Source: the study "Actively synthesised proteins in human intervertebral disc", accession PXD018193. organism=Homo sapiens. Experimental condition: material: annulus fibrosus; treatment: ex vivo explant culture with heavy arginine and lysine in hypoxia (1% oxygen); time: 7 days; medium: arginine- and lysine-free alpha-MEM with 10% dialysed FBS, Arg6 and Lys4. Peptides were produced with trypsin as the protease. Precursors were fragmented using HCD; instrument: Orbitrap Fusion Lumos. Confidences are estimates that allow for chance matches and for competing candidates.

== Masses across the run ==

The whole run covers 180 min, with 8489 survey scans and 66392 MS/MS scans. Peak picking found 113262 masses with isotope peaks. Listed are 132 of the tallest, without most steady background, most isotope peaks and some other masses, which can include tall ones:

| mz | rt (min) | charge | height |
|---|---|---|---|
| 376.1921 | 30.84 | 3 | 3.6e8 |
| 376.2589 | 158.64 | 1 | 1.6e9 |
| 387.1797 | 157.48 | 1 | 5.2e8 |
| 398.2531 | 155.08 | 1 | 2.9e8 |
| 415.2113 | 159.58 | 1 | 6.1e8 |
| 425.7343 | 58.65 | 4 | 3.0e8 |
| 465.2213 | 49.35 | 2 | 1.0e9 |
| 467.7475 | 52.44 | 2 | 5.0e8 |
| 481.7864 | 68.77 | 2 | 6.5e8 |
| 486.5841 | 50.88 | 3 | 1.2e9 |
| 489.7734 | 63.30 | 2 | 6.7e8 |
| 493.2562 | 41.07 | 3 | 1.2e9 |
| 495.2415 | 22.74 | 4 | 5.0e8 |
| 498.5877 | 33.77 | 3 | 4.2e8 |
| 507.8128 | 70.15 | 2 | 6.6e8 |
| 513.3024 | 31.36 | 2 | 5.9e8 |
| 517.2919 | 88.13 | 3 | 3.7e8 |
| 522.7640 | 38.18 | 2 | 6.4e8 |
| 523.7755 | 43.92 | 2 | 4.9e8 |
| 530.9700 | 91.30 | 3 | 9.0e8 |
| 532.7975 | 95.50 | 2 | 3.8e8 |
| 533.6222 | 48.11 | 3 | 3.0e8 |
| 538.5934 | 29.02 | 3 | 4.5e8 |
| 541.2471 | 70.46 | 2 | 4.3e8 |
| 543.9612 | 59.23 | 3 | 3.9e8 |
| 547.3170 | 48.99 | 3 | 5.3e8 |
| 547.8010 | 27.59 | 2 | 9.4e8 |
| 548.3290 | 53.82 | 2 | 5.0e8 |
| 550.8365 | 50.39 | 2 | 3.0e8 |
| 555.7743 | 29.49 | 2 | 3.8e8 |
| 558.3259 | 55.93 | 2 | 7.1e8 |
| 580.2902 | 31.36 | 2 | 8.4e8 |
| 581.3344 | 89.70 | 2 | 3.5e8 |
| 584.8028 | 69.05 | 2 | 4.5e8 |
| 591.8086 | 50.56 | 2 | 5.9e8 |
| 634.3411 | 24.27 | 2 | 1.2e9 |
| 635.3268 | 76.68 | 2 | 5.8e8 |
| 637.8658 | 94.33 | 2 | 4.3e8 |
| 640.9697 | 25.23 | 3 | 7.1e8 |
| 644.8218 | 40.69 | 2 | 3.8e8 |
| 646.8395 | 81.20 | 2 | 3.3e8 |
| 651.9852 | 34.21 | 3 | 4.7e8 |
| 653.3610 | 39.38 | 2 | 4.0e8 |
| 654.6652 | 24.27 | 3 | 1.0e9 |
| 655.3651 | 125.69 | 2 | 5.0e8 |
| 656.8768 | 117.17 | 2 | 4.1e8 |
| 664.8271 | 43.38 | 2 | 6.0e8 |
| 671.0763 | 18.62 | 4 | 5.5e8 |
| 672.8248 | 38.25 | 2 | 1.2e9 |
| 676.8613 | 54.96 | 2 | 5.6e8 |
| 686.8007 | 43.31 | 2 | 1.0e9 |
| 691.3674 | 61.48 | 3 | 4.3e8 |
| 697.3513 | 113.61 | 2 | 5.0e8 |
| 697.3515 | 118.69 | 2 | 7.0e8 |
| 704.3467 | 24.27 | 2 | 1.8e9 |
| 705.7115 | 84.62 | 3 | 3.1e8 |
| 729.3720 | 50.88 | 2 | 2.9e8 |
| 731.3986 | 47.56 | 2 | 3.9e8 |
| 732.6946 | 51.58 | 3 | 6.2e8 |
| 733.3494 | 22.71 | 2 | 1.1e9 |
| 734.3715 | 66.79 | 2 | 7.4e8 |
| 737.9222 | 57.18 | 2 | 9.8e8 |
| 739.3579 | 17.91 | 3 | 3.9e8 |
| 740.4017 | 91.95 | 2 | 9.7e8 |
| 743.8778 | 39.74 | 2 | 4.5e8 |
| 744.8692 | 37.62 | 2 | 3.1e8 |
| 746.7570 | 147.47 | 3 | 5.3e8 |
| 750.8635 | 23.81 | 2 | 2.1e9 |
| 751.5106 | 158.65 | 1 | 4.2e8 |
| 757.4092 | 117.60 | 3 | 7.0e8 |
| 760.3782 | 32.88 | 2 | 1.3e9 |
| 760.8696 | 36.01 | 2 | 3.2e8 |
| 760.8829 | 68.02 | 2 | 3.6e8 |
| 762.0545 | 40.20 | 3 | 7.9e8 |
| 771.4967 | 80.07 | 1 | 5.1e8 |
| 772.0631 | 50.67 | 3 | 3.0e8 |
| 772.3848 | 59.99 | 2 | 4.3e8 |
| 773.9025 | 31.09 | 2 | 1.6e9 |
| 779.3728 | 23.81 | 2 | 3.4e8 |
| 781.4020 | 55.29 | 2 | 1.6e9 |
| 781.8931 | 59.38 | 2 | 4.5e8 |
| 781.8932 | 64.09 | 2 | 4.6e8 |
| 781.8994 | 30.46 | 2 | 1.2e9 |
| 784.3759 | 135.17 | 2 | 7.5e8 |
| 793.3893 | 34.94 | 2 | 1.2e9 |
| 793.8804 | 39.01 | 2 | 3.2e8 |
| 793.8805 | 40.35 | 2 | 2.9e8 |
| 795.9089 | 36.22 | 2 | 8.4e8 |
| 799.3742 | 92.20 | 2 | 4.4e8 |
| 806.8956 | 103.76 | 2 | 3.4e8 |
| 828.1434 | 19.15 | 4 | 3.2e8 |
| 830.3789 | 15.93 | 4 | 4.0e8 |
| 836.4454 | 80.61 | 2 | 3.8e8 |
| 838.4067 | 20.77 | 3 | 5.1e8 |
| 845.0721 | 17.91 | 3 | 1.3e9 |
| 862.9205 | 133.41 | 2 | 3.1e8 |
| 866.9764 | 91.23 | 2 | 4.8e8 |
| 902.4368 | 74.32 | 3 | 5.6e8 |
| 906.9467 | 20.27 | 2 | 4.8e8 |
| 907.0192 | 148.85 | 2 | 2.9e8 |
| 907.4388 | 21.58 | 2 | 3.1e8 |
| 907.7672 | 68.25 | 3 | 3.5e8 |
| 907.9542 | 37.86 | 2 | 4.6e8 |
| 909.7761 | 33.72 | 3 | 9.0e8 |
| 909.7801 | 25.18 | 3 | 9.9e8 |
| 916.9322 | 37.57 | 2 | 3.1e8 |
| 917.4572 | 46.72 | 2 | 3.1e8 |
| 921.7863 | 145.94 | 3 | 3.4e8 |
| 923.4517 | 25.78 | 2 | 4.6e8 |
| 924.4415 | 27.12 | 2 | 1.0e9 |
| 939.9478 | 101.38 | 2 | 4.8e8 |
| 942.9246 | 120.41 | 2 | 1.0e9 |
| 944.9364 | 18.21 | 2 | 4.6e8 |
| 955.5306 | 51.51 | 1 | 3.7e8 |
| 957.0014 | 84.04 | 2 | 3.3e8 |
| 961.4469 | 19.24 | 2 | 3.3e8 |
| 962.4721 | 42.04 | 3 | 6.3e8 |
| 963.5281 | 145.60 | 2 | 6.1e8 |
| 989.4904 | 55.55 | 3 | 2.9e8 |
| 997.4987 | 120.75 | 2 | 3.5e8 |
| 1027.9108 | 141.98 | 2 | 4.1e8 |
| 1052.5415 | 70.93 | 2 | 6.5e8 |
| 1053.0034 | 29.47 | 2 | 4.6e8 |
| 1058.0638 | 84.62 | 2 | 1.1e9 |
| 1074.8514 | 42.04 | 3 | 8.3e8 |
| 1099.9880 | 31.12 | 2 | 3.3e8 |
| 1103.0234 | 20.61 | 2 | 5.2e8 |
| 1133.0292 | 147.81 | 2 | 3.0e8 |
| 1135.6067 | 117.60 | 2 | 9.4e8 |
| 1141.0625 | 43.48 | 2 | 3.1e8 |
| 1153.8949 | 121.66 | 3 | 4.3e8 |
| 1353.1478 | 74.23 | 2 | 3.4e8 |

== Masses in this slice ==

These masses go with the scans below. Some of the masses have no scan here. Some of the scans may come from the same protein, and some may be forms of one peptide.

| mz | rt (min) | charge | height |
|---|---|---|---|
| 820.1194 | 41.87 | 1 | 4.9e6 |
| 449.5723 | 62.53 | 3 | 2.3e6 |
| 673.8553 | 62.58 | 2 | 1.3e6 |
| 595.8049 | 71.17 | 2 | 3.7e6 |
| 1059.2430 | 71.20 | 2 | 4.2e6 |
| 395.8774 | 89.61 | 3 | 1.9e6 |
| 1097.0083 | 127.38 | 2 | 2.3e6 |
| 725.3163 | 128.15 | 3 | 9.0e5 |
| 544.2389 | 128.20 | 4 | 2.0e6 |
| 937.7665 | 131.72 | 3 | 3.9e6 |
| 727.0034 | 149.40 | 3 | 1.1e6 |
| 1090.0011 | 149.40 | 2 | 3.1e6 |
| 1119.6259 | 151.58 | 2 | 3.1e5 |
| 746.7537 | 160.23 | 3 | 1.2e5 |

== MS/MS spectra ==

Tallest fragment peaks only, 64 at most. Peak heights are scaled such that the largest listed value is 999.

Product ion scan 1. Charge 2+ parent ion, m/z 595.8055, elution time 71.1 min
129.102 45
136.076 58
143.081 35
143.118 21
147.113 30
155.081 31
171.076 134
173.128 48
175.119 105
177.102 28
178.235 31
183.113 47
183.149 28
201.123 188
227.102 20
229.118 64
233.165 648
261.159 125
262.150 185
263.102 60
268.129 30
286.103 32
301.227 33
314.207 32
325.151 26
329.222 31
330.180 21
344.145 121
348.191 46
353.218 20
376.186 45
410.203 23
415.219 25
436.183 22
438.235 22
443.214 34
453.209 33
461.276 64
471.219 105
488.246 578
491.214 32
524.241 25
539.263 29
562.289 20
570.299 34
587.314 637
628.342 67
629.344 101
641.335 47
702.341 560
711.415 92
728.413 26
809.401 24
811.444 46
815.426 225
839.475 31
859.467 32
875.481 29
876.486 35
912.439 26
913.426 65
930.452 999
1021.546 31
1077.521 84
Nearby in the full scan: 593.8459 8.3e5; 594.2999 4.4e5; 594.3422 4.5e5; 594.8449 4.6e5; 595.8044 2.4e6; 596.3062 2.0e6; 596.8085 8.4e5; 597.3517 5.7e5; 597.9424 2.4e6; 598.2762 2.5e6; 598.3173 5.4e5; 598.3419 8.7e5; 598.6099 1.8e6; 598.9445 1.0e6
Peak annotations: 175.119 y1+, 201.123 internal N(+0.98)L-CO, 227.102 internal PE, 229.118 internal N(+0.98)L, 233.165 a2+, 261.159 b2+, 262.150 y2+, 263.102 internal FN(+0.98), 344.145 internal N(+0.98)LD, 348.191 a3+, 376.186 b3+, 443.214 internal N(+0.98)LDV, 471.219 y4-NH3+, 488.246 y4+, 491.214 internal FN(+0.98)LD, 539.263 y9++, 587.314 y5+, 702.341 y6+, 815.426 y7+, 912.439 b8-NH3+, 913.426 y8-NH3+, 930.452 y8+, 1077.521 y9+
Candidates:
* LFN(+0.98)LDVPESR (prob. 99%)

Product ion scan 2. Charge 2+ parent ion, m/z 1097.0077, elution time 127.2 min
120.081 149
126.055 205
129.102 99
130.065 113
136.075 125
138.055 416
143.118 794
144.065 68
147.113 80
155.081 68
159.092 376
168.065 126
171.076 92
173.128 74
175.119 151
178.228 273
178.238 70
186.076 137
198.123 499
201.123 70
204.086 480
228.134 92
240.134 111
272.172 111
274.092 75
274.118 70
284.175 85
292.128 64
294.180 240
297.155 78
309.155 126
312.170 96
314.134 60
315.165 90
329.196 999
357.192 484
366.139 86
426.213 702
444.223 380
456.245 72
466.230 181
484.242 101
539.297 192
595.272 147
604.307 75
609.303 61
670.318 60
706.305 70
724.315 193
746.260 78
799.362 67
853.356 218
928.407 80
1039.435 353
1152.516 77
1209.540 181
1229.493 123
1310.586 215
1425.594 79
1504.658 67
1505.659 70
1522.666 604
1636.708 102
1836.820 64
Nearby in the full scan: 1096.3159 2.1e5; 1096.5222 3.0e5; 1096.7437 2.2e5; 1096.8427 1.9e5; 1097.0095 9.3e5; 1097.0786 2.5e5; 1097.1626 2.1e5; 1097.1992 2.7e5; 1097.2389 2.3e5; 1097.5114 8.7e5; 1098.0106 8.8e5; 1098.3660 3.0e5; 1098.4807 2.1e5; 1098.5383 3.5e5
Peak annotations: 120.081 F immonium, 129.102 y1-H2O+, 143.118 a1+, 147.113 y1+, 159.092 W immonium, 173.128 internal SL-CO, 201.123 internal SL, 228.134 internal LN, 274.118 internal WS, 294.180 y2+, 297.155 internal SLN-H2O, 314.134 internal PDT, 315.165 internal SLN, 329.196 a2+, 357.192 b2+, 426.213 b3-H2O+, 444.223 b3+, 466.230 y4+, 484.242 internal PDTGL, 539.297 b4-H2O+, 595.272 y5+, 670.318 internal PDTGLW, 706.305 y6-H2O+, 724.315 y6+, 853.356 y7+, 1039.435 y8+, 1152.516 y9+, 1209.540 y10+, 1310.586 y11+, 1504.658 y13-H2O+, 1505.659 y13-H2O+ iso1, 1522.666 y13+, 1636.708 y14+, 1836.820 y16+
Candidates:
* (+57.02)-LWSLNPDTGLWEEEGDFK (prob. 70%)
* something else (prob. 30%)

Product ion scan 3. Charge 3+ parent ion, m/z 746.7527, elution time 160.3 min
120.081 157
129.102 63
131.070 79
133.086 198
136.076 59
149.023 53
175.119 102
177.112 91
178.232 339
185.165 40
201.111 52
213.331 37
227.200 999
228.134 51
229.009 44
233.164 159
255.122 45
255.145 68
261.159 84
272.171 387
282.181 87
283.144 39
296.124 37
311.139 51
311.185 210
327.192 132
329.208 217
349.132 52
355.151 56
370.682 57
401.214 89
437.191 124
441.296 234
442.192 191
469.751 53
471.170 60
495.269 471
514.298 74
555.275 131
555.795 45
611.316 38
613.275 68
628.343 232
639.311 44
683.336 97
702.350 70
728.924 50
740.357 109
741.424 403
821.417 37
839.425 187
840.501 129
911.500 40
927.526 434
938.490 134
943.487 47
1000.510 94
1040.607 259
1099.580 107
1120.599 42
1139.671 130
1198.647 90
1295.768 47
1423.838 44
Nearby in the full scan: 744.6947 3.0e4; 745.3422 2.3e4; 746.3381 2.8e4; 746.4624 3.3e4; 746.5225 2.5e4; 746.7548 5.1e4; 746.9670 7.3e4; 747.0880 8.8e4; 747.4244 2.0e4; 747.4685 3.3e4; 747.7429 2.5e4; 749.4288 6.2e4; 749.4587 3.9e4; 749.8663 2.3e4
Peak annotations: 120.081 F immonium, 175.119 y1+, 201.111 y3++, 233.164 a2+, 255.145 y2-NH3+, 261.159 b2+, 272.171 y2+, 401.214 y3+, 442.192 internal PSEQ, 514.298 y4+, 555.275 internal PSEQI, 611.316 y5-NH3+, 628.343 y5+, 683.336 internal PSEQIQ, 702.350 b6+, 741.424 y6+, 840.501 y7+, 927.526 y8+, 943.487 b8+, 1000.510 b9+, 1040.607 y9+, 1099.580 b10+, 1139.671 y10+, 1198.647 b11+, 1295.768 y12+, 1423.838 y13+
Candidates:
* FLPSEQIQGVVISVINLEPR (prob. 99%)

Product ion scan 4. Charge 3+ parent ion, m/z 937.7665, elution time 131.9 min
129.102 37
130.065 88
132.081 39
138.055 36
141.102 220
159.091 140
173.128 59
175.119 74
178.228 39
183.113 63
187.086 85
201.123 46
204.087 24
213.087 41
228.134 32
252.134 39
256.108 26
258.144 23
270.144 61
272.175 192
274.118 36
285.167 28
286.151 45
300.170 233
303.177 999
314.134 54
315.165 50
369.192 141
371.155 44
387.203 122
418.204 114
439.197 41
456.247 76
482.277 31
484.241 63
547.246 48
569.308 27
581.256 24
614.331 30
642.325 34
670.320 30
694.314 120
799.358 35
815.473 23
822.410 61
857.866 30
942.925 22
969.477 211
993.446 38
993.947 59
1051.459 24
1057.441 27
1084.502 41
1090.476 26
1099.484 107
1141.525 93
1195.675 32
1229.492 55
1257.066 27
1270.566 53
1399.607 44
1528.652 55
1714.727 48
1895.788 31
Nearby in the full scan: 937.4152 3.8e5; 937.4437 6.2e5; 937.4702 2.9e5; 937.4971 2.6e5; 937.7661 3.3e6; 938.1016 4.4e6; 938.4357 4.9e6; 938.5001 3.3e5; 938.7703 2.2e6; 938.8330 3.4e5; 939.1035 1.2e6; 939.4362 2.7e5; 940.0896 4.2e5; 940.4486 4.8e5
Peak annotations: 159.091 W immonium, 173.128 internal SL-CO, 175.119 y1+, 183.113 internal SL-H2O, 201.123 internal SL, 213.087 internal PD, 228.134 internal LN, 256.108 internal WS-H2O, 272.175 a2+, 274.118 internal WS, 285.167 y2-H2O+, 286.151 y2-NH3+, 300.170 b2+, 303.177 y2+, 314.134 internal PDT, 315.165 internal SLN, 369.192 b3-H2O+, 371.155 internal PDTG, 387.203 b3+, 418.204 y3+, 482.277 b4-H2O+, 484.241 internal PDTGL, 547.246 y4+, 614.331 b5+, 670.320 internal PDTGLW, 694.314 y5+, 822.410 y6+, 857.866 y13++, 942.925 y15++, 969.477 y7+, 993.446 y16++, 993.947 y16++ iso1, 1084.502 y8+, 1090.476 y18-H2O++, 1099.484 y18++, 1141.525 y9+, 1270.566 y10+, 1399.607 y11+, 1528.652 y12+, 1714.727 y13+
Candidates:
* LWSLNPDTGLWEEEGDFKFEN(+0.98)QR (prob. 99%)

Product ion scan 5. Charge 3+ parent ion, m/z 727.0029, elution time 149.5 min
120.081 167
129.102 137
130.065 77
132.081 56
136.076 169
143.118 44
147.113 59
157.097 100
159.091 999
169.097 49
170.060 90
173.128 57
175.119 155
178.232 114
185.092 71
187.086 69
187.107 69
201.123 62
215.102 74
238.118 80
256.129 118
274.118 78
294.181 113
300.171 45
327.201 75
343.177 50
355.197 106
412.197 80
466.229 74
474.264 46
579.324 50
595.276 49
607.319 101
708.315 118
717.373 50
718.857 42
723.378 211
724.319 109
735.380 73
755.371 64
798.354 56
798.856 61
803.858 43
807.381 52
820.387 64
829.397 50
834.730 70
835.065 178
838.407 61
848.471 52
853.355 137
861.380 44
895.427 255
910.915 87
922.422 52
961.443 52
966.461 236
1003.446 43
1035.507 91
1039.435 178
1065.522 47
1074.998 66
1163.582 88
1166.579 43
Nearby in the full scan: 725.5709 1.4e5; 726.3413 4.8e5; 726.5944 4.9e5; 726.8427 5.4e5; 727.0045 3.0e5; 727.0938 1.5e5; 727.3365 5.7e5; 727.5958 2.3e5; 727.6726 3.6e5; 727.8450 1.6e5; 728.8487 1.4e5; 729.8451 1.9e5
Peak annotations: 120.081 F immonium, 129.102 a1+, 147.113 y1+, 157.097 b1+, 159.091 W immonium, 294.181 y2+, 343.177 b2+, 412.197 b3-H2O+, 466.229 y4+, 595.276 y5+, 724.319 y6+, 853.355 y7+, 1003.446 y17-NH3++, 1039.435 y8+
Candidates:
* (+43.01)-LWSLNPDTGLWEEEGDFK (prob. 85%)
* something else (prob. 15%)

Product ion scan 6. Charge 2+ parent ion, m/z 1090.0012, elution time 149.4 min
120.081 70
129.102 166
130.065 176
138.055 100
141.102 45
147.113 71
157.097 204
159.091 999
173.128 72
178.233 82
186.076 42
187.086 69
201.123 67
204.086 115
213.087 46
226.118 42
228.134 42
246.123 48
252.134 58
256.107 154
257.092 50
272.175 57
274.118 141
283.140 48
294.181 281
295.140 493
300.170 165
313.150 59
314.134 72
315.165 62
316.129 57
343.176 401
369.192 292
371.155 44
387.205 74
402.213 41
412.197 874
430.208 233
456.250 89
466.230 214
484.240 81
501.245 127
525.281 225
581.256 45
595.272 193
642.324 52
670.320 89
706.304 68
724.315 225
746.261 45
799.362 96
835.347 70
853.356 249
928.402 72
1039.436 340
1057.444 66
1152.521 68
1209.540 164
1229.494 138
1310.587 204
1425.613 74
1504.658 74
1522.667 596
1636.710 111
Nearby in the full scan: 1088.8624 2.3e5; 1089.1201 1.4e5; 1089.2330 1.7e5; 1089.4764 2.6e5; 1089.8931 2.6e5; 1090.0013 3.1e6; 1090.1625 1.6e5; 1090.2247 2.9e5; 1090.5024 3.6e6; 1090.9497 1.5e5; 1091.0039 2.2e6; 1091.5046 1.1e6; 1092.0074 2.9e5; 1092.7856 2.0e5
Same neutral mass as scan 5, in a different charge state and at about the same time. The peaks in common include that scan's b2+, y1+, y2+, y4+, y5+, y6+, y7+ and y8+.
Peak annotations: 120.081 F immonium, 129.102 a1+, 147.113 y1+, 157.097 b1+, 159.091 W immonium, 173.128 internal SL-CO, 201.123 internal SL, 213.087 internal PD, 228.134 internal LN, 246.123 internal WS-CO, 256.107 internal WS-H2O, 272.175 internal LW-CO, 274.118 internal WS, 294.181 y2+, 300.170 internal LW, 314.134 internal PDT, 315.165 internal SLN, 316.129 internal WE, 343.176 b2+, 369.192 internal WSL-H2O, 371.155 internal PDTG, 387.205 internal WSL, 402.213 a3+, 412.197 b3-H2O+, 430.208 b3+, 466.230 y4+, 484.240 internal PDTGL, 501.245 internal WSLN, 525.281 b4-H2O+, 595.272 y5+, 670.320 internal PDTGLW, 706.304 y6-H2O+, 724.315 y6+, 835.347 y7-H2O+, 853.356 y7+, 1039.436 y8+, 1152.521 y9+, 1209.540 y10+, 1310.587 y11+, 1425.613 y12+, 1504.658 y13-H2O+, 1522.667 y13+, 1636.710 y14+
Candidates:
* (+43.01)-LWSLNPDTGLWEEEGDFK (prob. 90%)

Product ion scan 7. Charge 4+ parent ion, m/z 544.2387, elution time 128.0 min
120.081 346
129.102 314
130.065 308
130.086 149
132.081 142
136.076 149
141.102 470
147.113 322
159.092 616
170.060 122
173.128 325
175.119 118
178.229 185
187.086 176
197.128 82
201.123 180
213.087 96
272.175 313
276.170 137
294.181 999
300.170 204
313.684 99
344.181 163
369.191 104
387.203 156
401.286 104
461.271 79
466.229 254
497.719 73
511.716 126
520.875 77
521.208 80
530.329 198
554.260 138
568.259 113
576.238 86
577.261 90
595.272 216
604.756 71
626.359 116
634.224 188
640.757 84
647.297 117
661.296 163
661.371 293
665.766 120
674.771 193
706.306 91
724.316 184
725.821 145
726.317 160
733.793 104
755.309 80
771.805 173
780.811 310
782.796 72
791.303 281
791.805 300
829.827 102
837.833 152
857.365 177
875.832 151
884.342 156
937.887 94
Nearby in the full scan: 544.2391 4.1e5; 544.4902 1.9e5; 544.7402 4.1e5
Relative to scan 5, the neutral mass is about 5.06 Da lighter. The peaks in common include that scan's y1+, y2+, y4+, y5+ and y6+.
Peak annotations: 120.081 F immonium, 129.102 y1-H2O+, 130.086 y1-NH3+, 147.113 y1+, 159.092 W immonium, 173.128 internal SL-CO, 201.123 internal SL, 272.175 a2+, 276.170 y2-H2O+, 294.181 y2+, 300.170 b2+, 369.191 b3-H2O+, 387.203 b3+, 466.229 y4+, 577.261 y5-H2O+, 595.272 y5+, 706.306 y6-H2O+, 724.316 y6+, 771.805 y13-H2O++, 780.811 y13++, 837.833 y14++, 937.887 y16++
Candidates:
* LWSLNPDTGLWEEEGDFK and a calcium ion in place of two protons (+37.947 Da), position not fixed by the fragments (prob. 90%)

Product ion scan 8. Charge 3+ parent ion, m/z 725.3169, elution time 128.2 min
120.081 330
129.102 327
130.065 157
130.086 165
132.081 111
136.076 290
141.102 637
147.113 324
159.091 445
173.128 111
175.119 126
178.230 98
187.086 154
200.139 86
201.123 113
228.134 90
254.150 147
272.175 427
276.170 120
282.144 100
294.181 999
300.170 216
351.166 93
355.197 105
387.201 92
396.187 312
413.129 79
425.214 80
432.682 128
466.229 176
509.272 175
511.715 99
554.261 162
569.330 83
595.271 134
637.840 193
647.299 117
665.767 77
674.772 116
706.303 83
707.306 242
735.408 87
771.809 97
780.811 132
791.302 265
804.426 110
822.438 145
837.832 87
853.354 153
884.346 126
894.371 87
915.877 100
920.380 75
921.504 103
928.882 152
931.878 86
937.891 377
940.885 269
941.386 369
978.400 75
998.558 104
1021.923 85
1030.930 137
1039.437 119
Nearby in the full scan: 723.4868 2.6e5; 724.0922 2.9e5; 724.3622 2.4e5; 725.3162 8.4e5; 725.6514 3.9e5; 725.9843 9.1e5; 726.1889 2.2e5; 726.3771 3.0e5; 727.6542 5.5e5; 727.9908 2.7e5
The same neutral mass as scan 7, in a different charge state and at about the same time. Shared peaks include scan 7's b3+, y1+, y2+, y4+, y5+, y13++, y14++ and y16++.
Peak annotations: 120.081 F immonium, 129.102 y1-H2O+, 130.086 y1-NH3+, 147.113 y1+, 159.091 W immonium, 173.128 internal SL-CO, 200.139 internal LN-CO, 201.123 internal SL, 228.134 internal LN, 272.175 a2+, 276.170 y2-H2O+, 294.181 y2+, 300.170 b2+, 387.201 b3+, 466.229 y4+, 595.271 y5+, 706.303 y6-H2O+, 771.809 y13-H2O++, 780.811 y13++, 837.832 y14++, 853.354 y7+, 894.371 y15++, 928.882 y16-H2O++, 937.891 y16++, 1021.923 y17-H2O++, 1030.930 y17++, 1039.437 y8+
Candidates:
* LWSLNPDTGLWEEEGDFK with a calcium ion in place of two protons (+37.947 Da); the site is not settled (prob. 90%)

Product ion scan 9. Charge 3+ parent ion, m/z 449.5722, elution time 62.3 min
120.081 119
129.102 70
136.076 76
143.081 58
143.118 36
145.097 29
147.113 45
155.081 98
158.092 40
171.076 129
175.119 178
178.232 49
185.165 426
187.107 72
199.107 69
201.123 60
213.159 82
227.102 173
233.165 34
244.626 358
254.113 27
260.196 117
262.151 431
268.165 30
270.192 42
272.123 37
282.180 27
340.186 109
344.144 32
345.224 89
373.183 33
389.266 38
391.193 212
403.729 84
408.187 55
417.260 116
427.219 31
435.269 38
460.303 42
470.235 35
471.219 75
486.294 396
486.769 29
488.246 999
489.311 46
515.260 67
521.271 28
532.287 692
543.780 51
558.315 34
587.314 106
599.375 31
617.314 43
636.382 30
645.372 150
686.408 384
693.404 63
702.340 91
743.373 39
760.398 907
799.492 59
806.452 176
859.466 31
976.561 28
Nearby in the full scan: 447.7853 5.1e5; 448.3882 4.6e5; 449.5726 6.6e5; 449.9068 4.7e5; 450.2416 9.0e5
Against scan 1, the neutral mass is about 156.10 Da heavier. Shared peaks include that scan's y1+, y2+, y4+, y5+ and y6+. Shifted by that mass: that scan's b2+ to 417.260 (b3+ here), b3+ to 532.287 (b4+ here).
Peak annotations: 120.081 F immonium, 158.092 y1-NH3+, 175.119 y1+, 199.107 internal PE-CO, 227.102 internal PE, 244.626 y4++, 262.151 y2+, 270.192 b2+, 344.144 internal N(+0.98)LD, 373.183 y3-H2O+, 389.266 a3+, 391.193 y3+, 417.260 b3+, 470.235 y4-H2O+, 471.219 y4-NH3+, 488.246 y4+, 515.260 b4-NH3+, 532.287 b4+, 587.314 y5+, 645.372 b5+, 702.340 y6+, 743.373 b6-NH3+, 760.398 b6+, 859.466 b7+
Candidates:
* RLFN(+0.98)LDVPESR (prob. 99%)

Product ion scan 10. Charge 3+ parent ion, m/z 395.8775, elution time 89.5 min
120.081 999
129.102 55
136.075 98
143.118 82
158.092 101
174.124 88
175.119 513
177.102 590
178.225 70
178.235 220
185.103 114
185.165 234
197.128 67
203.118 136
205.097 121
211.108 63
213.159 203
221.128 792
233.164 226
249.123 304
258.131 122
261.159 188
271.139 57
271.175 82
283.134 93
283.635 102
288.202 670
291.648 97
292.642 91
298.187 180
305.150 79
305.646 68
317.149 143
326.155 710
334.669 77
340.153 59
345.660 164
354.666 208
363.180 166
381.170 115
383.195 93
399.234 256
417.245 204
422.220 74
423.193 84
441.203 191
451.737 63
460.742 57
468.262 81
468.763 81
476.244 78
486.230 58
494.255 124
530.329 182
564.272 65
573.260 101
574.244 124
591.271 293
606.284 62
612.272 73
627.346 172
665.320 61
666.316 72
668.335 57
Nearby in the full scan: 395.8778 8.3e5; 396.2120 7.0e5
Peak annotations: 120.081 F immonium, 158.092 y1-NH3+, 175.119 y1+, 185.165 internal LV-CO, 213.159 internal LV, 221.128 a2+, 233.164 internal FL-CO, 249.123 b2+, 261.159 internal FL, 271.139 internal VGN, 271.175 y2-NH3+, 288.202 y2+, 326.155 y5-NH3++, 334.669 y5++, 354.666 y6-NH3++, 363.180 y6++, 423.193 y3-H2O+, 441.203 y3+, 460.742 y8-NH3++, 668.335 y5+
Candidates:
* TFLVGNLEIR + an aluminium ion in place of three protons (+23.958 Da) (site open) (prob. 90%)

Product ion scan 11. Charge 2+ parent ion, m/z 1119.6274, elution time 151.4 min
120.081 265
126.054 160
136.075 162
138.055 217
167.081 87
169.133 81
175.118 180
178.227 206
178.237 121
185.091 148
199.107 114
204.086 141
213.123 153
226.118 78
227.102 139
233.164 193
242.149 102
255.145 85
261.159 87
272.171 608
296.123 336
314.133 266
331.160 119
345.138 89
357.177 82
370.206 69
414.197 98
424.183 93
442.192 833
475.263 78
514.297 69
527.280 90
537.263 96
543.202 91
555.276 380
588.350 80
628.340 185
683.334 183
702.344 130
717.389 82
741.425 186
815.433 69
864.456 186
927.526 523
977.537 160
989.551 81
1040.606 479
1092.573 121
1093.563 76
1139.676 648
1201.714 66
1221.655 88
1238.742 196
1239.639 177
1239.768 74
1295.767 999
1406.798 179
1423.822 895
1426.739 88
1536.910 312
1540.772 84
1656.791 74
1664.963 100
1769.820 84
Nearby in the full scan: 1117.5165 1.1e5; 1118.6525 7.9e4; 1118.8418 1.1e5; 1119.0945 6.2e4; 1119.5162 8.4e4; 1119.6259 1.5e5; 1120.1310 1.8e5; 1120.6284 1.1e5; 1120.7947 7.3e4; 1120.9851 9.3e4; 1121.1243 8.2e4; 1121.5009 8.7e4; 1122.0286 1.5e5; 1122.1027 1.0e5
The same neutral mass as scan 3, at another charge, but 9 min earlier. Recurring here: that scan's y4+, y5+, y6+, y8+, y9+, y10+, y12+ and y13+.
Peak annotations: 120.081 F immonium, 167.081 internal PS-H2O, 175.118 y1+, 185.091 internal PS, 199.107 internal EP-CO, 227.102 internal EP, 233.164 a2+, 242.149 internal QI, 255.145 y2-NH3+, 261.159 b2+, 272.171 y2+, 296.123 internal PSE-H2O, 314.133 internal PSE, 345.138 internal SEQ, 357.177 internal NLE, 370.206 internal QIQ, 442.192 internal PSEQ, 514.297 y4+, 555.276 internal PSEQI, 628.340 y5+, 683.334 internal PSEQIQ, 702.344 b6+, 741.425 y6+, 815.433 b7+, 927.526 y8+, 989.551 y18++, 1040.606 y9+, 1139.676 y10+, 1238.742 y11+, 1295.767 y12+, 1406.798 y13-NH3+, 1423.822 y13+, 1536.910 y14+, 1664.963 y15+
Candidates:
* FLPSEQIQGVVISVINLEPR (prob. 99%)

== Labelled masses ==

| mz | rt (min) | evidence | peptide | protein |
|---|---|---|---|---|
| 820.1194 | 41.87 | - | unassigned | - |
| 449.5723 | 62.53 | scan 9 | RLFN(+0.98)LDVPESR | CILP |
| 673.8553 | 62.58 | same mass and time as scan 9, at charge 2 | RLFN(+0.98)LDVPESR | CILP |
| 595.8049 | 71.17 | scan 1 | LFN(+0.98)LDVPESR | CILP |
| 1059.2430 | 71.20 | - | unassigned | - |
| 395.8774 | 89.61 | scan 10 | TFLVGNLEIR + an aluminium ion in place of three protons (+23.958 Da) (site open) | CILP |
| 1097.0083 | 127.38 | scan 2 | (+57.02)-LWSLNPDTGLWEEEGDFK (uncertain) | CILP, if the peptide is right |
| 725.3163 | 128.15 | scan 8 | LWSLNPDTGLWEEEGDFK, carrying a calcium ion in place of two protons (+37.947 Da) at an undetermined site | CILP |
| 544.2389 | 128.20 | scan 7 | LWSLNPDTGLWEEEGDFK plus a calcium ion in place of two protons (+37.947 Da), site not determined | CILP |
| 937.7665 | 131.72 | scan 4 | LWSLNPDTGLWEEEGDFKFEN(+0.98)QR | CILP |
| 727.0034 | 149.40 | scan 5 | (+43.01)-LWSLNPDTGLWEEEGDFK | CILP |
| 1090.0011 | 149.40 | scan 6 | (+43.01)-LWSLNPDTGLWEEEGDFK | CILP |
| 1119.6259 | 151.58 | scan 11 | FLPSEQIQGVVISVINLEPR | CILP |
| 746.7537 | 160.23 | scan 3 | FLPSEQIQGVVISVINLEPR | CILP |

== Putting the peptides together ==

- Scans 1, 3, 4, 5, 6, 7, 8, 9, 10 and 11: 6 peptides of Cartilage intermediate layer protein 1 (CILP, O75339). These scans cover residues 698-720, 728-737, 740-750 and 764-783 of its 1184 residues. Scan 2 may belong here too.